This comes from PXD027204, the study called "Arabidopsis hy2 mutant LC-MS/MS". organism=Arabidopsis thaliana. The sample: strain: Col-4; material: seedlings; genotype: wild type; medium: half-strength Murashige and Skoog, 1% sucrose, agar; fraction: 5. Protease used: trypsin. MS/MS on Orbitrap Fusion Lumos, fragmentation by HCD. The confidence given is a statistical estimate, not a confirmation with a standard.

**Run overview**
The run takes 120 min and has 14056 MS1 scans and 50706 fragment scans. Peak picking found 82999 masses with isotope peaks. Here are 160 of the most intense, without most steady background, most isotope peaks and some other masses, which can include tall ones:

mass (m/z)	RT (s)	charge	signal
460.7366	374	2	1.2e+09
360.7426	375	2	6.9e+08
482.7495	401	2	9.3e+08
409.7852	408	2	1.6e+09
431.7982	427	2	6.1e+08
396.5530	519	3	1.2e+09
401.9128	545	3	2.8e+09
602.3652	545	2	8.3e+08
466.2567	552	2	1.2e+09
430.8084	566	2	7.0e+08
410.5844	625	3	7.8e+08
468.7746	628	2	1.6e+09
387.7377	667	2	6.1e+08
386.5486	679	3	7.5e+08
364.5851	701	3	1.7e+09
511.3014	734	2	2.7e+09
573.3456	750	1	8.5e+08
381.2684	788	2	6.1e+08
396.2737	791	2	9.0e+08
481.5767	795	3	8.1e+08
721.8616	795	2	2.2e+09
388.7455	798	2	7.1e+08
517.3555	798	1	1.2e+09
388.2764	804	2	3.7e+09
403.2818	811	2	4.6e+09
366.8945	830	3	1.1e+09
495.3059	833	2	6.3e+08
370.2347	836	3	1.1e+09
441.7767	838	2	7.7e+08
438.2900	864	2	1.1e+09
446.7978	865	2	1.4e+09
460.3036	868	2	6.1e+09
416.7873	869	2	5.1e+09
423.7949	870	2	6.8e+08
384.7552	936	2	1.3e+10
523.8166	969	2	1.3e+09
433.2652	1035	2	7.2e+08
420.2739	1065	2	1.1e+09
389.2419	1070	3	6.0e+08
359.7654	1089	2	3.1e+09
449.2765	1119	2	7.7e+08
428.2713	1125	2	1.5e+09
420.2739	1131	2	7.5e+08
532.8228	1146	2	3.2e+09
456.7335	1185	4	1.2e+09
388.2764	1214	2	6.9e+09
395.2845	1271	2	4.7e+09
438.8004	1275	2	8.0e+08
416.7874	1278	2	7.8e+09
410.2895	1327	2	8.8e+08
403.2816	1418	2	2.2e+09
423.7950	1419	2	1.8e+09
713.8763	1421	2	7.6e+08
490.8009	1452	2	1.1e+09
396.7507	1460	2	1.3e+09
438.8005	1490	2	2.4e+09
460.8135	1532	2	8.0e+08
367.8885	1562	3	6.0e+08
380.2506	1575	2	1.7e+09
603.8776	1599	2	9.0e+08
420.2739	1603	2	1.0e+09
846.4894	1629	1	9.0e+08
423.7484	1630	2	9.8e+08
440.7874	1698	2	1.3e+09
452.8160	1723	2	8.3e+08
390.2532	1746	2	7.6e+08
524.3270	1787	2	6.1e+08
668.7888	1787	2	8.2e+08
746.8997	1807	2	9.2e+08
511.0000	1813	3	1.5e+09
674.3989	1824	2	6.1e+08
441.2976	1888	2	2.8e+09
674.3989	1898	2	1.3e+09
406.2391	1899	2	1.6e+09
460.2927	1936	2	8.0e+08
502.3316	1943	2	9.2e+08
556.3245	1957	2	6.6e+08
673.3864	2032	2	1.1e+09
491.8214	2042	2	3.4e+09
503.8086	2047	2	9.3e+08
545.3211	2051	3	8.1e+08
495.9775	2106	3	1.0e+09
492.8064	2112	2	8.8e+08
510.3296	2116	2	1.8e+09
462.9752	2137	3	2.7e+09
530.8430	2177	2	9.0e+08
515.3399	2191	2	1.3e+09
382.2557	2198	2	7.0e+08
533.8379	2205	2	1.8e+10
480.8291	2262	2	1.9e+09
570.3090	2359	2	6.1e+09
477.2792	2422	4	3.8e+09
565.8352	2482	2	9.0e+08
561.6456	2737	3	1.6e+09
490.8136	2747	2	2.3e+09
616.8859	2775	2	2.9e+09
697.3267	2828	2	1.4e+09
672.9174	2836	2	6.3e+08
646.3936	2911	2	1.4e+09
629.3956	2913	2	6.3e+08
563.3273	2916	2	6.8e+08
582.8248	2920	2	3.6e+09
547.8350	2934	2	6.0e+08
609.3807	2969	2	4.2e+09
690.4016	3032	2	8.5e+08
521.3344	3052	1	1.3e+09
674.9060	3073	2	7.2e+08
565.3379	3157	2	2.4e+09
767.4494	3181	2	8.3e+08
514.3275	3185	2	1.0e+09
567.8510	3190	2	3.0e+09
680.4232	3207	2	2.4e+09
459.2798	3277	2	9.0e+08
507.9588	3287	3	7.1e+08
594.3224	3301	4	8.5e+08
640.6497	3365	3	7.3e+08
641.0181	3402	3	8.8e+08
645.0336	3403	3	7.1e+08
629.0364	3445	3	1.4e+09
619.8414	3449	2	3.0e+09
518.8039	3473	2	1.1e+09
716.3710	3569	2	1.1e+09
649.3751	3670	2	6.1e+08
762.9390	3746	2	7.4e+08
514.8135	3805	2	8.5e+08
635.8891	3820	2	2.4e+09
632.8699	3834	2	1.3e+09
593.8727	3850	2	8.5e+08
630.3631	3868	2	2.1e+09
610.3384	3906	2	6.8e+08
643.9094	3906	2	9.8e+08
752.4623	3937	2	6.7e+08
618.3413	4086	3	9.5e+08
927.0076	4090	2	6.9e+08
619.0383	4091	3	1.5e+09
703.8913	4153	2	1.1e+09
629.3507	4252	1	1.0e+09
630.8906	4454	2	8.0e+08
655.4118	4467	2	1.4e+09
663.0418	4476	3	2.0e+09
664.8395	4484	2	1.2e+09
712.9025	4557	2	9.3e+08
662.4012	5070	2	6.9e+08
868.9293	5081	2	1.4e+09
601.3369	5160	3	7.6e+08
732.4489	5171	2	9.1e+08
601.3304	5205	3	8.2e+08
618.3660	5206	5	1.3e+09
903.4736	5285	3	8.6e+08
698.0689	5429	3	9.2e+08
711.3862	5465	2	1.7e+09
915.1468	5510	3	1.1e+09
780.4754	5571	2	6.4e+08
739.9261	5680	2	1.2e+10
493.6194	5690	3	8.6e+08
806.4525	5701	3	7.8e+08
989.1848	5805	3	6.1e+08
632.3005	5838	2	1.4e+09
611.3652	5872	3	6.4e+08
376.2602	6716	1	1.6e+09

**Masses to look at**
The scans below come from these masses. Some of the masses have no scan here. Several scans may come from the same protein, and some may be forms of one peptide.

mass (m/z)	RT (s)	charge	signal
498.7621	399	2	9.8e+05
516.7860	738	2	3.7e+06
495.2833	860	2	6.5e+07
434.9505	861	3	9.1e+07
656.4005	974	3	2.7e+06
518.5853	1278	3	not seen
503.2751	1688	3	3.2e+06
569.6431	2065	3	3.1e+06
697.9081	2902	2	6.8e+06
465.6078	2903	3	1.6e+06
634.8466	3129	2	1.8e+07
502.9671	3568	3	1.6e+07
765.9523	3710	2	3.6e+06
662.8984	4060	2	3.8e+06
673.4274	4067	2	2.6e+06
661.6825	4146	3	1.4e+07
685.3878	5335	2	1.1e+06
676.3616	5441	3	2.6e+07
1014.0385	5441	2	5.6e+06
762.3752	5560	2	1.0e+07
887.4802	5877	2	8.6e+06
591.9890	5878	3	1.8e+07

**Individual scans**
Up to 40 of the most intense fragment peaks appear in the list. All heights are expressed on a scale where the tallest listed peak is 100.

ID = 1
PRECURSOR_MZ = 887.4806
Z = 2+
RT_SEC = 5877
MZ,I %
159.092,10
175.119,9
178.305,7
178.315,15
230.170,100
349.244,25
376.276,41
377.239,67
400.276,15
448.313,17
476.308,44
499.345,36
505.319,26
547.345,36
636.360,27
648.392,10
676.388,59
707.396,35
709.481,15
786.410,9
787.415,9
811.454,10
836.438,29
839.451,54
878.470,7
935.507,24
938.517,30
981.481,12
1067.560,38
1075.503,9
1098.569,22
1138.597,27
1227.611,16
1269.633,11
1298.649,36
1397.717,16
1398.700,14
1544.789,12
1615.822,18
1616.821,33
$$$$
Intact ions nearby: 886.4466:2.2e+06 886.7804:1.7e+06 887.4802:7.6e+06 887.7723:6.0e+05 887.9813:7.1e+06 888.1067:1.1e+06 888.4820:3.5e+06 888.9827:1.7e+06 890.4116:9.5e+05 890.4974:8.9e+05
Candidate: (+229.16)-FVAEYVEAMEK(+229.16)
Reliability: very high, 99%
What each peak is: 230.170 -> tag ion, 349.244 -> a1+, 376.276 -> y1+, 377.239 -> b1+, 448.313 -> a2+, 476.308 -> b2+, 505.319 -> y2+, 547.345 -> b3+, 636.360 -> y3+, 648.392 -> a4+, 676.388 -> b4+, 707.396 -> y4+, 811.454 -> a5+, 836.438 -> y5+, 839.451 -> b5+, 878.470 -> parent-H2O++, 935.507 -> y6+, 938.517 -> b6+, 1067.560 -> b7+, 1098.569 -> y7+, 1138.597 -> b8+, 1227.611 -> y8+, 1269.633 -> b9+, 1298.649 -> y9+, 1397.717 -> y10+

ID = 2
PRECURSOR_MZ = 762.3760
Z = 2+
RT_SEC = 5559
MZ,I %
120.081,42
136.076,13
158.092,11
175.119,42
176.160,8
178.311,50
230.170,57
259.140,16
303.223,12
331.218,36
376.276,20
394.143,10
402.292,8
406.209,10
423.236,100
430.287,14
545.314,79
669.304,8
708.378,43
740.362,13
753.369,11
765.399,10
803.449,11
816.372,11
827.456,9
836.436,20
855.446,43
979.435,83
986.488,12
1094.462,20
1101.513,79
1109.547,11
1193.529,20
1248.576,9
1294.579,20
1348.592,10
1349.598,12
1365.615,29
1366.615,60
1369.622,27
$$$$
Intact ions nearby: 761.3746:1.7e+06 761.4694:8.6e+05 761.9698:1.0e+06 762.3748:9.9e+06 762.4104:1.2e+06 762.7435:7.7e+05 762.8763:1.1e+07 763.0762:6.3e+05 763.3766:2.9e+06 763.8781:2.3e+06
Candidate: (+229.16)-TVDYFMDFTR
Reliability: very high, 99%
What each peak is: 120.081 -> immonium F, 136.076 -> immonium Y, 158.092 -> y1-NH3+, 175.119 -> y1+, 230.170 -> tag ion, 259.140 -> y2-NH3+, 303.223 -> a1+, 331.218 -> b1+, 394.143 -> int. FMD, 402.292 -> a2+, 406.209 -> y3-NH3+, 423.236 -> y3+, 430.287 -> b2+, 545.314 -> b3+, 669.304 -> y5+, 708.378 -> b4+, 753.369 -> parent-H2O++, 816.372 -> y6+, 827.456 -> a5+, 855.446 -> b5+, 979.435 -> y7+, 986.488 -> b6+, 1094.462 -> y8+, 1101.513 -> b7+, 1193.529 -> y9+, 1248.576 -> b8+

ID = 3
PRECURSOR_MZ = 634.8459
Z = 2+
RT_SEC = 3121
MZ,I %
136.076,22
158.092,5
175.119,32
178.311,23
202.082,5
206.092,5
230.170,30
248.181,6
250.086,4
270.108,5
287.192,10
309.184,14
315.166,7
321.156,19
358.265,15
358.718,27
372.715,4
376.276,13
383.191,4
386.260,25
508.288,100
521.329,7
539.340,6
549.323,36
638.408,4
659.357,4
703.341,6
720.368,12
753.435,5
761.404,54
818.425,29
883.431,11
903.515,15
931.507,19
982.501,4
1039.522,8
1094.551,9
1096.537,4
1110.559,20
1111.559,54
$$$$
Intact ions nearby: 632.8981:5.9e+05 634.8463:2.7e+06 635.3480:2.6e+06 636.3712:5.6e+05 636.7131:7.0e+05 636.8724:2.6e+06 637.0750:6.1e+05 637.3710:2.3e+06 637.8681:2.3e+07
Candidate: (+229.16)-GVYPDGLYR
Reliability: very high, 99%
What each peak is: 136.076 -> immonium Y, 158.092 -> y1-NH3+, 175.119 -> y1+, 230.170 -> tag ion, 270.108 -> int. PDG, 287.192 -> b1+, 321.156 -> y2-NH3+, 358.265 -> a2+, 383.191 -> int. PDGL, 386.260 -> b2+, 508.288 -> y4+, 521.329 -> a3+, 549.323 -> b3+, 703.341 -> y6-NH3+, 720.368 -> y6+, 761.404 -> b5+, 818.425 -> b6+, 883.431 -> y7+, 903.515 -> a7+, 931.507 -> b7+, 982.501 -> y8+

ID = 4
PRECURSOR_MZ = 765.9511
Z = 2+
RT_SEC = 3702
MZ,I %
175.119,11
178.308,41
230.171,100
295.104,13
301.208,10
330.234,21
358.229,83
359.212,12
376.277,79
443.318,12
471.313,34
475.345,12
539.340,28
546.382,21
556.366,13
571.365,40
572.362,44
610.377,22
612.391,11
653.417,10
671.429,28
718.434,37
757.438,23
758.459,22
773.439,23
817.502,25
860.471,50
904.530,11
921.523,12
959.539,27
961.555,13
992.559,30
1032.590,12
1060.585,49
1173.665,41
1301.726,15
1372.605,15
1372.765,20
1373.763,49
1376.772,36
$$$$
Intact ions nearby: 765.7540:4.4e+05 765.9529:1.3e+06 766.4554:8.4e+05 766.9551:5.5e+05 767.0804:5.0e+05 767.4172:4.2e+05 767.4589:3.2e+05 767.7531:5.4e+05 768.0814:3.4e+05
Candidate: (+229.16)-QITVSYAYK(+229.16)
Reliability: very high, 99%
What each peak is: 230.171 -> tag ion, 330.234 -> a1+, 358.229 -> b1+, 376.277 -> y1+, 443.318 -> a2+, 471.313 -> b2+, 539.340 -> y2+, 572.362 -> b3+, 610.377 -> y3+, 653.417 -> b4-H2O+, 671.429 -> b4+, 757.438 -> parent-NH3++, 758.459 -> b5+, 773.439 -> y4+, 860.471 -> y5+, 921.523 -> b6+, 959.539 -> y6+, 992.559 -> b7+, 1060.585 -> y7+, 1173.665 -> y8+

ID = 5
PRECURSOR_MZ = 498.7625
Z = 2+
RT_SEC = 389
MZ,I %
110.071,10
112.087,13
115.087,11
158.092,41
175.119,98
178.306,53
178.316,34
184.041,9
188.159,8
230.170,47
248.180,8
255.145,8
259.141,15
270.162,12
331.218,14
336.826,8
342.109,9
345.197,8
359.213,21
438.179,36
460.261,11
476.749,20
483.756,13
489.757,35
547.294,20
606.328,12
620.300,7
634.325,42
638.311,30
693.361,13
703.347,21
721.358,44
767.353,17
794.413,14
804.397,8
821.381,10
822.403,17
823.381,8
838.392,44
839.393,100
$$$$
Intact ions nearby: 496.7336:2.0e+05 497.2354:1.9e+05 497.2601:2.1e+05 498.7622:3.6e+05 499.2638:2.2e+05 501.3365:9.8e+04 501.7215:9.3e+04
Candidate: (+229.16)-ETSSSTR
Reliability: moderate, 80%
What each peak is: 112.087 -> immonium R-NH3, 158.092 -> y1-NH3+, 175.119 -> y1+, 230.170 -> tag ion, 259.141 -> y2-NH3+, 331.218 -> a1+, 359.213 -> b1+, 460.261 -> b2+, 489.757 -> parent-H2O++, 547.294 -> b3+, 606.328 -> a4+, 620.300 -> y6-H2O+, 634.325 -> b4+, 638.311 -> y6+, 693.361 -> a5+, 703.347 -> b5-H2O+, 721.358 -> b5+, 794.413 -> a6+, 804.397 -> b6-H2O+, 822.403 -> b6+

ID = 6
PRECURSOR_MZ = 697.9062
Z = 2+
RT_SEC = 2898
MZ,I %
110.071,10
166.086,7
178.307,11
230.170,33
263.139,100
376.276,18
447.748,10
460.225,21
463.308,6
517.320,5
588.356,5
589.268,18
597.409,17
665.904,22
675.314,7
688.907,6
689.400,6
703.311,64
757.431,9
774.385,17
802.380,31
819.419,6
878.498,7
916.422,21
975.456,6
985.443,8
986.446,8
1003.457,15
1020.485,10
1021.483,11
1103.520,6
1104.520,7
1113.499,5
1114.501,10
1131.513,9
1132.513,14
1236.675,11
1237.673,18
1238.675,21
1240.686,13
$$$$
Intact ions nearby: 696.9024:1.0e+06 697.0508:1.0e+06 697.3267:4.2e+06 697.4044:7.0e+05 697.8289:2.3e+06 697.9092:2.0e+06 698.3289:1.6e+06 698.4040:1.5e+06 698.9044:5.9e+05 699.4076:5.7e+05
Candidate: (+229.16)-STVAC(+57.02)ALSK(+229.16)
Reliability: high, 90%
What each peak is: 230.170 -> tag ion, 376.276 -> y1+, 463.308 -> y2+, 517.320 -> b3+, 588.356 -> b4+, 688.907 -> parent-H2O++, 689.400 -> parent-NH3++, 819.419 -> b6+, 878.498 -> y6+

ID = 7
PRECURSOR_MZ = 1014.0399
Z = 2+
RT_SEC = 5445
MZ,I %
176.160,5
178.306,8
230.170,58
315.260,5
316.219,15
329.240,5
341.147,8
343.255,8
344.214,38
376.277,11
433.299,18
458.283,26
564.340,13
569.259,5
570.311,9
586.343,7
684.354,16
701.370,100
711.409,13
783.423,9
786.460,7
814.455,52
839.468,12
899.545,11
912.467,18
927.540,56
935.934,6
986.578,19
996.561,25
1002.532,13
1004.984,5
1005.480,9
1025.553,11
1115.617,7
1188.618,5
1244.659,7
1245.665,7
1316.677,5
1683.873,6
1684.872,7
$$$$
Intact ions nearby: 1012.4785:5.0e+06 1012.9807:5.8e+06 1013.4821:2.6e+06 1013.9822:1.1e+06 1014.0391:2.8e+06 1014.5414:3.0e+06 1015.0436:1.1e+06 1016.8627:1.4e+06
Candidate: (+229.16)-NPENVELYQFMGK(+229.16)
Reliability: very high, 99%
What each peak is: 230.170 -> tag ion, 316.219 -> a1+, 341.147 -> int. PEN, 344.214 -> b1+, 376.277 -> y1+, 433.299 -> y2+, 564.340 -> y3+, 569.259 -> int. PENVE, 570.311 -> b3+, 684.354 -> b4+, 711.409 -> y4+, 783.423 -> b5+, 839.468 -> y5+, 912.467 -> b6+, 1002.532 -> y6+, 1025.553 -> b7+, 1115.617 -> y7+, 1188.618 -> b8+, 1244.659 -> y8+, 1245.665 -> y8+ 13C, 1316.677 -> b9+, 1683.873 -> y12+, 1684.872 -> y12+ 13C

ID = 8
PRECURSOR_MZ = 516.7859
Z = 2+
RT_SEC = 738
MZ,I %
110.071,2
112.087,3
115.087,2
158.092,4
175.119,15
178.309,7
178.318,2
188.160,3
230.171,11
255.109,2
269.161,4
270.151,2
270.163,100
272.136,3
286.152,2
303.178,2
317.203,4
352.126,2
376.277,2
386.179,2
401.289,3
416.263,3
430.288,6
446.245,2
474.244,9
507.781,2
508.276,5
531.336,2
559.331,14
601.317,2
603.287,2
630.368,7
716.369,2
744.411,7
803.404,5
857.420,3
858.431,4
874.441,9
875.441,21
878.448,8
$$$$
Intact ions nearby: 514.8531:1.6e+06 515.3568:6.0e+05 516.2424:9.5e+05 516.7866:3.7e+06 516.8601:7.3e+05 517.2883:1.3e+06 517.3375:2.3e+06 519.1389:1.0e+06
Candidate: (+229.16)-SLEANNR
Reliability: very high, 99%
What each peak is: 112.087 -> immonium R-NH3, 158.092 -> y1-NH3+, 175.119 -> y1+, 230.171 -> tag ion, 272.136 -> y2-NH3+, 317.203 -> b1+, 386.179 -> y3-NH3+, 430.288 -> b2+, 474.244 -> y4+, 507.781 -> parent-H2O++, 508.276 -> parent-NH3++, 531.336 -> a3+, 559.331 -> b3+, 603.287 -> y5+, 630.368 -> b4+, 716.369 -> y6+, 744.411 -> b5+

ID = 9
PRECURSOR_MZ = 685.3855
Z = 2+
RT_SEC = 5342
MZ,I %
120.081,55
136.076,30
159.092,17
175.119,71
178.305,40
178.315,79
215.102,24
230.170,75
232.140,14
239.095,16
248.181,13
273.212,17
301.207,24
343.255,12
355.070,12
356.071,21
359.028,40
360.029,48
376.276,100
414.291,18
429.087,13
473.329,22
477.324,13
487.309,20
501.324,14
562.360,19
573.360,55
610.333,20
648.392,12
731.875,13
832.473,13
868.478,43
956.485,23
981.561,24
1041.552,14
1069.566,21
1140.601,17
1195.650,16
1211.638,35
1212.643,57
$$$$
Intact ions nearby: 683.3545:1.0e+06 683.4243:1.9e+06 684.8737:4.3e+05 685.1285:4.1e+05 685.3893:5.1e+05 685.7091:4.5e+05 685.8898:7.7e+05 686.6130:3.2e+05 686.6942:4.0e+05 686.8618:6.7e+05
Candidate: (+229.16)-AISFYGLVDR
Reliability: moderate, 80%
What each peak is: 120.081 -> immonium F, 136.076 -> immonium Y, 175.119 -> y1+, 230.170 -> tag ion, 273.212 -> a1+, 301.207 -> b1+, 414.291 -> b2+, 473.329 -> a3+, 501.324 -> b3+, 648.392 -> b4+, 868.478 -> b6+, 956.485 -> y8+, 981.561 -> b7+, 1069.566 -> y9+, 1195.650 -> b9+

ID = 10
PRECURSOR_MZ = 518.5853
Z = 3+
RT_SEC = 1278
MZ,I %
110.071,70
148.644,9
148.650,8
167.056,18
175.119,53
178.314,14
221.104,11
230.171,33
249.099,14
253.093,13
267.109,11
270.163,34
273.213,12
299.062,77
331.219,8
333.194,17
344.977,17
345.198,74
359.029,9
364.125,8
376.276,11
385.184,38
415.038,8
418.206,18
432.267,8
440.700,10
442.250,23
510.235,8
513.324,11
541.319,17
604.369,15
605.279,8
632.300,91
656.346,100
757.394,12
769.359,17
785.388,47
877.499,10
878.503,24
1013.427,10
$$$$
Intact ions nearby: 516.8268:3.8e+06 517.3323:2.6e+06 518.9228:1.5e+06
Candidate: (+229.16)-DPVDEHDVQDR
Reliability: very high, 99%
What each peak is: 110.071 -> immonium H, 175.119 -> y1+, 230.171 -> tag ion, 249.099 -> int. EH-H2O, 253.093 -> int. HD, 267.109 -> int. EH, 345.198 -> b1+, 385.184 -> y6++, 418.206 -> y3+, 440.700 -> y7-H2O++, 442.250 -> b2+, 510.235 -> b7-H2O++, 513.324 -> a3+, 541.319 -> b3+, 605.279 -> y10++, 632.300 -> y5+, 656.346 -> b4+, 757.394 -> a5+, 769.359 -> y6+, 785.388 -> b5+, 1013.427 -> y8+

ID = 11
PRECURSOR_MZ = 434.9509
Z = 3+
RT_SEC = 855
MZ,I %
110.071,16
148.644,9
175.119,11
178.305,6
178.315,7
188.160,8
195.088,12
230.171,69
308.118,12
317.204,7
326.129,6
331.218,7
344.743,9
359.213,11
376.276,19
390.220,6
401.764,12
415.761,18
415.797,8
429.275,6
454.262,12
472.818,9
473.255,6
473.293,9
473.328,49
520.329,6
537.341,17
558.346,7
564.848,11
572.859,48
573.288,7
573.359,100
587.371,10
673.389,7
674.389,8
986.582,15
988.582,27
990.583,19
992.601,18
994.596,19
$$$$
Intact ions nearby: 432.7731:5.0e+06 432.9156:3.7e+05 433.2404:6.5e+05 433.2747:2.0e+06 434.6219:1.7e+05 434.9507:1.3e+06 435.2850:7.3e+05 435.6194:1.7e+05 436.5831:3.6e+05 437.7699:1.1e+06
Candidate: (+229.16)-LMLRSPK(+229.16)
Reliability: low, 40%
What each peak is: 230.171 -> tag ion, 376.276 -> y1+, 415.761 -> b5++, 429.275 -> parent-NH3+++, 473.328 -> y2+, 587.371 -> b3+

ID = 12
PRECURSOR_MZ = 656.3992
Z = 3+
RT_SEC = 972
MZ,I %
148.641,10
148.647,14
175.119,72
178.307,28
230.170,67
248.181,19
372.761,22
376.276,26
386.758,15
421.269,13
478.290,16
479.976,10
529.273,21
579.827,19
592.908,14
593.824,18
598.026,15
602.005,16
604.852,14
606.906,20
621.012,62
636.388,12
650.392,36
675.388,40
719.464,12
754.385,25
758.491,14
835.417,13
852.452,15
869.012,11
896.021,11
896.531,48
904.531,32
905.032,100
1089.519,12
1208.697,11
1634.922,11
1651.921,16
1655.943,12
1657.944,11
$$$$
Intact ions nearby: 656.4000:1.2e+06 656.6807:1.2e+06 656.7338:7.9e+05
Candidate: (+229.16)-GGGK(+229.16)PK(+229.16)PQPAADR isolated at M+1
Reliability: low, 60%
What each peak is: 175.119 -> y1+, 230.170 -> tag ion, 529.273 -> y5+, 604.852 -> y9++, 606.906 -> b6++, 650.392 -> parent-NH3+++, 719.464 -> b8++, 754.385 -> y7+, 758.491 -> b4+, 896.531 -> b12++, 1208.697 -> y9+

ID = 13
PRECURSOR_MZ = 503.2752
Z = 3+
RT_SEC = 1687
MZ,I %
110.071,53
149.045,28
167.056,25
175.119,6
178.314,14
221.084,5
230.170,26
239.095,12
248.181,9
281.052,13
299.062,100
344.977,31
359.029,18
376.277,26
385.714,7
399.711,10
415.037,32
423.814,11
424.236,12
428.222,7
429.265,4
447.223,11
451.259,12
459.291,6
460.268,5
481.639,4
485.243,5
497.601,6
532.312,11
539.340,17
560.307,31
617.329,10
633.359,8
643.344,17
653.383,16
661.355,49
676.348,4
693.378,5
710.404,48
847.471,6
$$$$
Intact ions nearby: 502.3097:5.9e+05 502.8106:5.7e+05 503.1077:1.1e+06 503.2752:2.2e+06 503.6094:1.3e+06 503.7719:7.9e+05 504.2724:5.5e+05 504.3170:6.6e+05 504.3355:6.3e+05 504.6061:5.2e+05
Candidate: (+229.16)-C(+57.02)GLTHGNYK(+229.16)
Reliability: very high, 99%
What each peak is: 110.071 -> immonium H, 230.170 -> tag ion, 376.277 -> y1+, 399.711 -> b5++, 424.236 -> y5++, 428.222 -> b6++, 447.223 -> b2+, 485.243 -> b7++, 497.601 -> parent-NH3+++, 532.312 -> a3+, 539.340 -> y2+, 560.307 -> b3+, 633.359 -> a4+, 643.344 -> b4-H2O+, 653.383 -> y3+, 661.355 -> b4+, 693.378 -> y4-NH3+, 710.404 -> y4+, 847.471 -> y5+

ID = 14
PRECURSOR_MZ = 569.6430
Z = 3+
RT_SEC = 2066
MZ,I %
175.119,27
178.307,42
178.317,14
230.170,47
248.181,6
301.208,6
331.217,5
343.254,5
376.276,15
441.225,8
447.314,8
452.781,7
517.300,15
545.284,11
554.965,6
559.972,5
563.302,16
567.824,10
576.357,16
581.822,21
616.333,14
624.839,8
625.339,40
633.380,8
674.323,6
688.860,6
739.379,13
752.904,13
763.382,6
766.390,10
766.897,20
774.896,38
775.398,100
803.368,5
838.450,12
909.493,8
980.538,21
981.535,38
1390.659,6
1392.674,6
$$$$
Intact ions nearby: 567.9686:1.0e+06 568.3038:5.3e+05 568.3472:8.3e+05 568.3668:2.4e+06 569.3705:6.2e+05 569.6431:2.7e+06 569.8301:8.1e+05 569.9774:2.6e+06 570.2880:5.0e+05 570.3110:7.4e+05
Candidate: (+229.16)-TSK(+229.16)EEESPWR
Reliability: high, 95%
What each peak is: 175.119 -> y1+, 230.170 -> tag ion, 331.217 -> b1+, 441.225 -> y3-NH3+, 452.781 -> b4++, 517.300 -> b5++, 545.284 -> y4+, 581.822 -> b6++, 616.333 -> b7-H2O++, 625.339 -> b7++, 674.323 -> y5+, 688.860 -> y9++, 766.897 -> b9++, 803.368 -> y6+

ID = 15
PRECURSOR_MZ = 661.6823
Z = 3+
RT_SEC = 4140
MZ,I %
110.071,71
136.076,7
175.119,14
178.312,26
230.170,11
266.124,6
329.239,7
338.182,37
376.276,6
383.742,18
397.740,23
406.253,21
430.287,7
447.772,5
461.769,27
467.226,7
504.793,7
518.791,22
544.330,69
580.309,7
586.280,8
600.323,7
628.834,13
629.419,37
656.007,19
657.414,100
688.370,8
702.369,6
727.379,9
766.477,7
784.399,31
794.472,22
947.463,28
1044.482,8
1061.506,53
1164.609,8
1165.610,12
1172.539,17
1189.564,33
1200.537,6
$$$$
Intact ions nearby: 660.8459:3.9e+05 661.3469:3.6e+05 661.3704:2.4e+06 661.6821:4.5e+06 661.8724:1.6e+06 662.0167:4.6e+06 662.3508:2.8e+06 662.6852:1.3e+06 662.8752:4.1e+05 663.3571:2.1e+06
Candidate: (+229.16)-VTNLHQNYGFIEYR
Reliability: very high, 99%
What each peak is: 110.071 -> immonium H, 136.076 -> immonium Y, 175.119 -> y1+, 230.170 -> tag ion, 266.124 -> int. HQ, 329.239 -> b1+, 338.182 -> y2+, 397.740 -> b5++, 430.287 -> b2+, 461.769 -> b6++, 467.226 -> y3+, 518.791 -> b7++, 544.330 -> b3+, 580.309 -> y4+, 586.280 -> y9-H2O++, 600.323 -> b8++, 628.834 -> b9++, 629.419 -> a4+, 656.007 -> parent-NH3+++, 657.414 -> b4+, 702.369 -> b10++, 727.379 -> y5+, 766.477 -> a5+, 784.399 -> y6+, 794.472 -> b5+, 947.463 -> y7+, 1044.482 -> y8-NH3+, 1061.506 -> y8+, 1172.539 -> y9-NH3+, 1189.564 -> y9+

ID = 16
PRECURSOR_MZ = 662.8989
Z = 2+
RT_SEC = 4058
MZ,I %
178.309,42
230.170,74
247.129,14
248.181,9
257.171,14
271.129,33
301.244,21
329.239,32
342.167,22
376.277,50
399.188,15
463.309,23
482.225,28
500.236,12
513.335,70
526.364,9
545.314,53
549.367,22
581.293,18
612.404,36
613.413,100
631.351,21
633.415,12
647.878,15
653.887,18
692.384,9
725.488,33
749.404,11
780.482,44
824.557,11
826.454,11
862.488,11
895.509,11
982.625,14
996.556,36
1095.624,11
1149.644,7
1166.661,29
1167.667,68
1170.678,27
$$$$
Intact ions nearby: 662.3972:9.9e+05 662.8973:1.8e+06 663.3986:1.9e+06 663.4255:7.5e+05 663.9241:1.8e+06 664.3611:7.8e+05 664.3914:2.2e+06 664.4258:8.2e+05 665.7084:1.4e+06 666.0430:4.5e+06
Candidate: (+229.16)-VTDFGLSK(+229.16)
Reliability: very high, 99%
What each peak is: 230.170 -> tag ion, 301.244 -> a1+, 329.239 -> b1+, 376.277 -> y1+, 463.309 -> y2+, 545.314 -> b3+, 633.415 -> y4+, 653.887 -> parent-H2O++, 692.384 -> b4+, 749.404 -> b5+, 780.482 -> y5+, 862.488 -> b6+, 895.509 -> y6+, 996.556 -> y7+

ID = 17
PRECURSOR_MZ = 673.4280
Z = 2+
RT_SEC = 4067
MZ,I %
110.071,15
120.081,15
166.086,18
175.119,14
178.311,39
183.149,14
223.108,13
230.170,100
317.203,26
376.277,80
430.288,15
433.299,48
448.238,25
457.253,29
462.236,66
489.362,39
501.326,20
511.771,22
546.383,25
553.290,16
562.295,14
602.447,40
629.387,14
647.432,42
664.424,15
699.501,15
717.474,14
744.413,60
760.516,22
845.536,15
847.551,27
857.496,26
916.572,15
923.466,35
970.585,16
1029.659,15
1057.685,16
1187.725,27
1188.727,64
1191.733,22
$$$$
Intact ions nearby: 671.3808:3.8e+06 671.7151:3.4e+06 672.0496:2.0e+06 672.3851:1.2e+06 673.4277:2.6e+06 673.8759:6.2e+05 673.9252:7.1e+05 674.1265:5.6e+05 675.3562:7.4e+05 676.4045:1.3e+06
Candidate: (+229.16)-SLAQDIIK(+229.16)
Reliability: very high, 99%
What each peak is: 230.170 -> tag ion, 317.203 -> b1+, 376.277 -> y1+, 430.288 -> b2+, 489.362 -> y2+, 501.326 -> b3+, 602.447 -> y3+, 629.387 -> b4+, 664.424 -> parent-H2O++, 717.474 -> y4+, 744.413 -> b5+, 845.536 -> y5+, 857.496 -> b6+, 916.572 -> y6+, 970.585 -> b7+, 1029.659 -> y7+

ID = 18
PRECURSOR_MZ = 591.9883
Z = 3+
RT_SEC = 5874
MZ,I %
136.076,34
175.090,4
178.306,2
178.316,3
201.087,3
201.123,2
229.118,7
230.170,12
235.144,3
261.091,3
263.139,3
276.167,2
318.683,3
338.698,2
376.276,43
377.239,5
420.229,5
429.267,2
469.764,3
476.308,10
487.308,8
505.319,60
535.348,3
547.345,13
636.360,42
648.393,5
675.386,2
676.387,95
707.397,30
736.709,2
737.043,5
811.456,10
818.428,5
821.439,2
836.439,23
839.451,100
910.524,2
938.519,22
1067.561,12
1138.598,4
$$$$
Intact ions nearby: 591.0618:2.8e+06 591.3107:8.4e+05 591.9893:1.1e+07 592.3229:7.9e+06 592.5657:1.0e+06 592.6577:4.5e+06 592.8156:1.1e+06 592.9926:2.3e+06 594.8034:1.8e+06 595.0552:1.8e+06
Same neutral mass as scan 1, at another charge and at about the same time. Recurring here: that scan's b6+, b7+, b8+, y1+, y2+, y3+, y4+ and y5+.
Candidate: (+229.16)-FVAEYVEAMEK(+229.16)
Reliability: very high, 99%
What each peak is: 136.076 -> immonium Y, 201.087 -> int. AE, 201.123 -> int. VE-CO, 229.118 -> int. VE, 230.170 -> tag ion, 235.144 -> int. YV-CO, 261.091 -> int. ME, 263.139 -> int. YV, 318.683 -> y3++, 376.276 -> y1+, 377.239 -> b1+, 476.308 -> b2+, 487.308 -> y2-H2O+, 505.319 -> y2+, 547.345 -> b3+, 636.360 -> y3+, 648.393 -> a4+, 676.387 -> b4+, 707.397 -> y4+, 811.456 -> a5+, 818.428 -> y5-H2O+, 821.439 -> b5-H2O+, 836.439 -> y5+, 839.451 -> b5+, 910.524 -> a6+, 938.519 -> b6+, 1067.561 -> b7+, 1138.598 -> b8+

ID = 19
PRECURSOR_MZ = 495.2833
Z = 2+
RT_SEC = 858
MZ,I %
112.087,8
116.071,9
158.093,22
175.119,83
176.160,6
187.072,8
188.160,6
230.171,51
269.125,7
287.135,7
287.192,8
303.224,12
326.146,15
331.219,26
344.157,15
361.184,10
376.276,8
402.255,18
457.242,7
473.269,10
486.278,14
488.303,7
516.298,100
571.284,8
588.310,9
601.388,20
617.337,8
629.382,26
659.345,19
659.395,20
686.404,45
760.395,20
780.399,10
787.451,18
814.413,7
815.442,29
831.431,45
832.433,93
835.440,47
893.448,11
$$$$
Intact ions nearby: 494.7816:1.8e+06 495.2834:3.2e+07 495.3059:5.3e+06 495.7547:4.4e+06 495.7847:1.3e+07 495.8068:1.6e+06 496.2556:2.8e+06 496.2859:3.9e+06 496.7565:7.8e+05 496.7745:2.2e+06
Candidate: (+229.16)-TANIGER
Reliability: very high, 99%
What each peak is: 112.087 -> immonium R-NH3, 158.093 -> y1-NH3+, 175.119 -> y1+, 187.072 -> int. GE, 230.171 -> tag ion, 287.135 -> y2-NH3+, 303.224 -> a1+, 331.219 -> b1+, 344.157 -> y3-NH3+, 361.184 -> y3+, 402.255 -> b2+, 457.242 -> y4-NH3+, 486.278 -> parent-H2O++, 488.303 -> a3+, 516.298 -> b3+, 571.284 -> y5-NH3+, 588.310 -> y5+, 601.388 -> a4+, 629.382 -> b4+, 659.345 -> y6+, 686.404 -> b5+, 787.451 -> a6+, 815.442 -> b6+

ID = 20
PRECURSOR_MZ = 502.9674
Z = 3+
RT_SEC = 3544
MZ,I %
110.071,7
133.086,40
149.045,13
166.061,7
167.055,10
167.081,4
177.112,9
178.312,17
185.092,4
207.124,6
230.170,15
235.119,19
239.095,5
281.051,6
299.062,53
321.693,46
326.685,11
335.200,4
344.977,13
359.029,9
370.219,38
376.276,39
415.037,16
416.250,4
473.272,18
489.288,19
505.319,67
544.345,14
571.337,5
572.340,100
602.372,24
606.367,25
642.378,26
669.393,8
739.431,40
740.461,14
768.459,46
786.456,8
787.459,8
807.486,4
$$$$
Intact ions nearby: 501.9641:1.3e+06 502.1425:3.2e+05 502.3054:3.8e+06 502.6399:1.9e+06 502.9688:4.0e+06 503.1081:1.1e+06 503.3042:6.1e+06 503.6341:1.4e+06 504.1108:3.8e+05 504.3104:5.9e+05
Candidate: (+229.16)-WGVPVPHEK(+229.16)
Reliability: very high, 99%
What each peak is: 110.071 -> immonium H, 207.124 -> int. PH-CO, 230.170 -> tag ion, 235.119 -> int. PH, 321.693 -> y3++, 370.219 -> y4++, 376.276 -> y1+, 416.250 -> b1+, 473.272 -> b2+, 505.319 -> y2+, 544.345 -> a3+, 572.340 -> b3+, 642.378 -> y3+, 669.393 -> b4+, 739.431 -> y4+, 740.461 -> a5+, 768.459 -> b5+

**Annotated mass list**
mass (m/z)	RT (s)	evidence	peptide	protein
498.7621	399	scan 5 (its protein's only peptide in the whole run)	(+229.16)-ETSSSTR (uncertain)	ARP, if the peptide is right (rests on one peptide)
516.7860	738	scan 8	(+229.16)-SLEANNR	hypothetical protein (A0A384LJJ6)
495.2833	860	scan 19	(+229.16)-TANIGER	At4g13780
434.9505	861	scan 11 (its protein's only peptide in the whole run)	(+229.16)-LMLRSPK(+229.16) (only a guess)	Uncharacterized protein family (UPF0172) (A0A1P8BFG8), if the peptide is right (rests on one peptide)
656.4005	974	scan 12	(+229.16)-GGGK(+229.16)PK(+229.16)PQPAADR isolated at M+1 (uncertain)	At4g13780, if the peptide is right
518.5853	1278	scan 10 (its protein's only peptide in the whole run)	(+229.16)-DPVDEHDVQDR	CXE4 (rests on one peptide)
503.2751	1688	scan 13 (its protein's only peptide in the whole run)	(+229.16)-C(+57.02)GLTHGNYK(+229.16)	GPX3 (rests on one peptide)
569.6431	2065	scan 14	(+229.16)-TSK(+229.16)EEESPWR	hypothetical protein (A0A384LJJ6)
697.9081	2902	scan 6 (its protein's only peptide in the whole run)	(+229.16)-STVAC(+57.02)ALSK(+229.16)	APK2 (rests on one peptide)
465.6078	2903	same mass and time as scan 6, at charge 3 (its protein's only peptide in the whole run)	(+229.16)-STVAC(+57.02)ALSK(+229.16)	APK2 (rests on one peptide)
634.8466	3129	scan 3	(+229.16)-GVYPDGLYR	hypothetical protein (A0A7G2EIX0)
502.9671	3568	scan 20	(+229.16)-WGVPVPHEK(+229.16)	At4g13780
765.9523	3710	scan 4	(+229.16)-QITVSYAYK(+229.16)	Splicing factor 3B subunit 4 (A0A7G2E980)
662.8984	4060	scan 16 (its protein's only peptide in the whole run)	(+229.16)-VTDFGLSK(+229.16)	TOUSLED (or a close relative) (rests on one peptide)
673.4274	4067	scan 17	(+229.16)-SLAQDIIK(+229.16)	hypothetical protein (A0A7G2EIX0)
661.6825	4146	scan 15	(+229.16)-VTNLHQNYGFIEYR	Splicing factor 3B subunit 4 (A0A7G2E980)
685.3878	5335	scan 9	(+229.16)-AISFYGLVDR (uncertain)	hypothetical protein (A0A7G2EIX0), if the peptide is right
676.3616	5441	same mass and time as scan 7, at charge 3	(+229.16)-NPENVELYQFMGK(+229.16)	At4g13780
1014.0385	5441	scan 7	(+229.16)-NPENVELYQFMGK(+229.16)	At4g13780
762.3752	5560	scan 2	(+229.16)-TVDYFMDFTR	hypothetical protein (A0A7G2EIX0)
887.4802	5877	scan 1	(+229.16)-FVAEYVEAMEK(+229.16)	At4g13780
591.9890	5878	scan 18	(+229.16)-FVAEYVEAMEK(+229.16)	At4g13780

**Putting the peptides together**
- Scans 1, 7, 18, 19 and 20: 4 peptides of Methionine--tRNA ligase, cytoplasmic (At4g13780, Q9SVN5). These scans cover residues 256-264, 297-309, 450-460 and 730-736 of its 797 residues. Scan 12 may belong here too.
- Scans 2, 3 and 17: 3 peptides of hypothetical protein (AT9943_LOCUS10295, A0A7G2EIX0). These scans cover residues 240-249, 401-409 and 3256-3263 of its 3277 residues. Scan 9 may belong here too.
- Scans 4 and 15: 2 peptides of Splicing factor 3B subunit 4 (AT9943_LOCUS7050, A0A7G2E980). These scans cover residues 445-458 and 567-575 of its 761 residues.
- Scans 8 and 14: 2 peptides of hypothetical protein (At3g07640, A0A384LJJ6). These scans cover residues 121-127 and 228-237 of its 241 residues.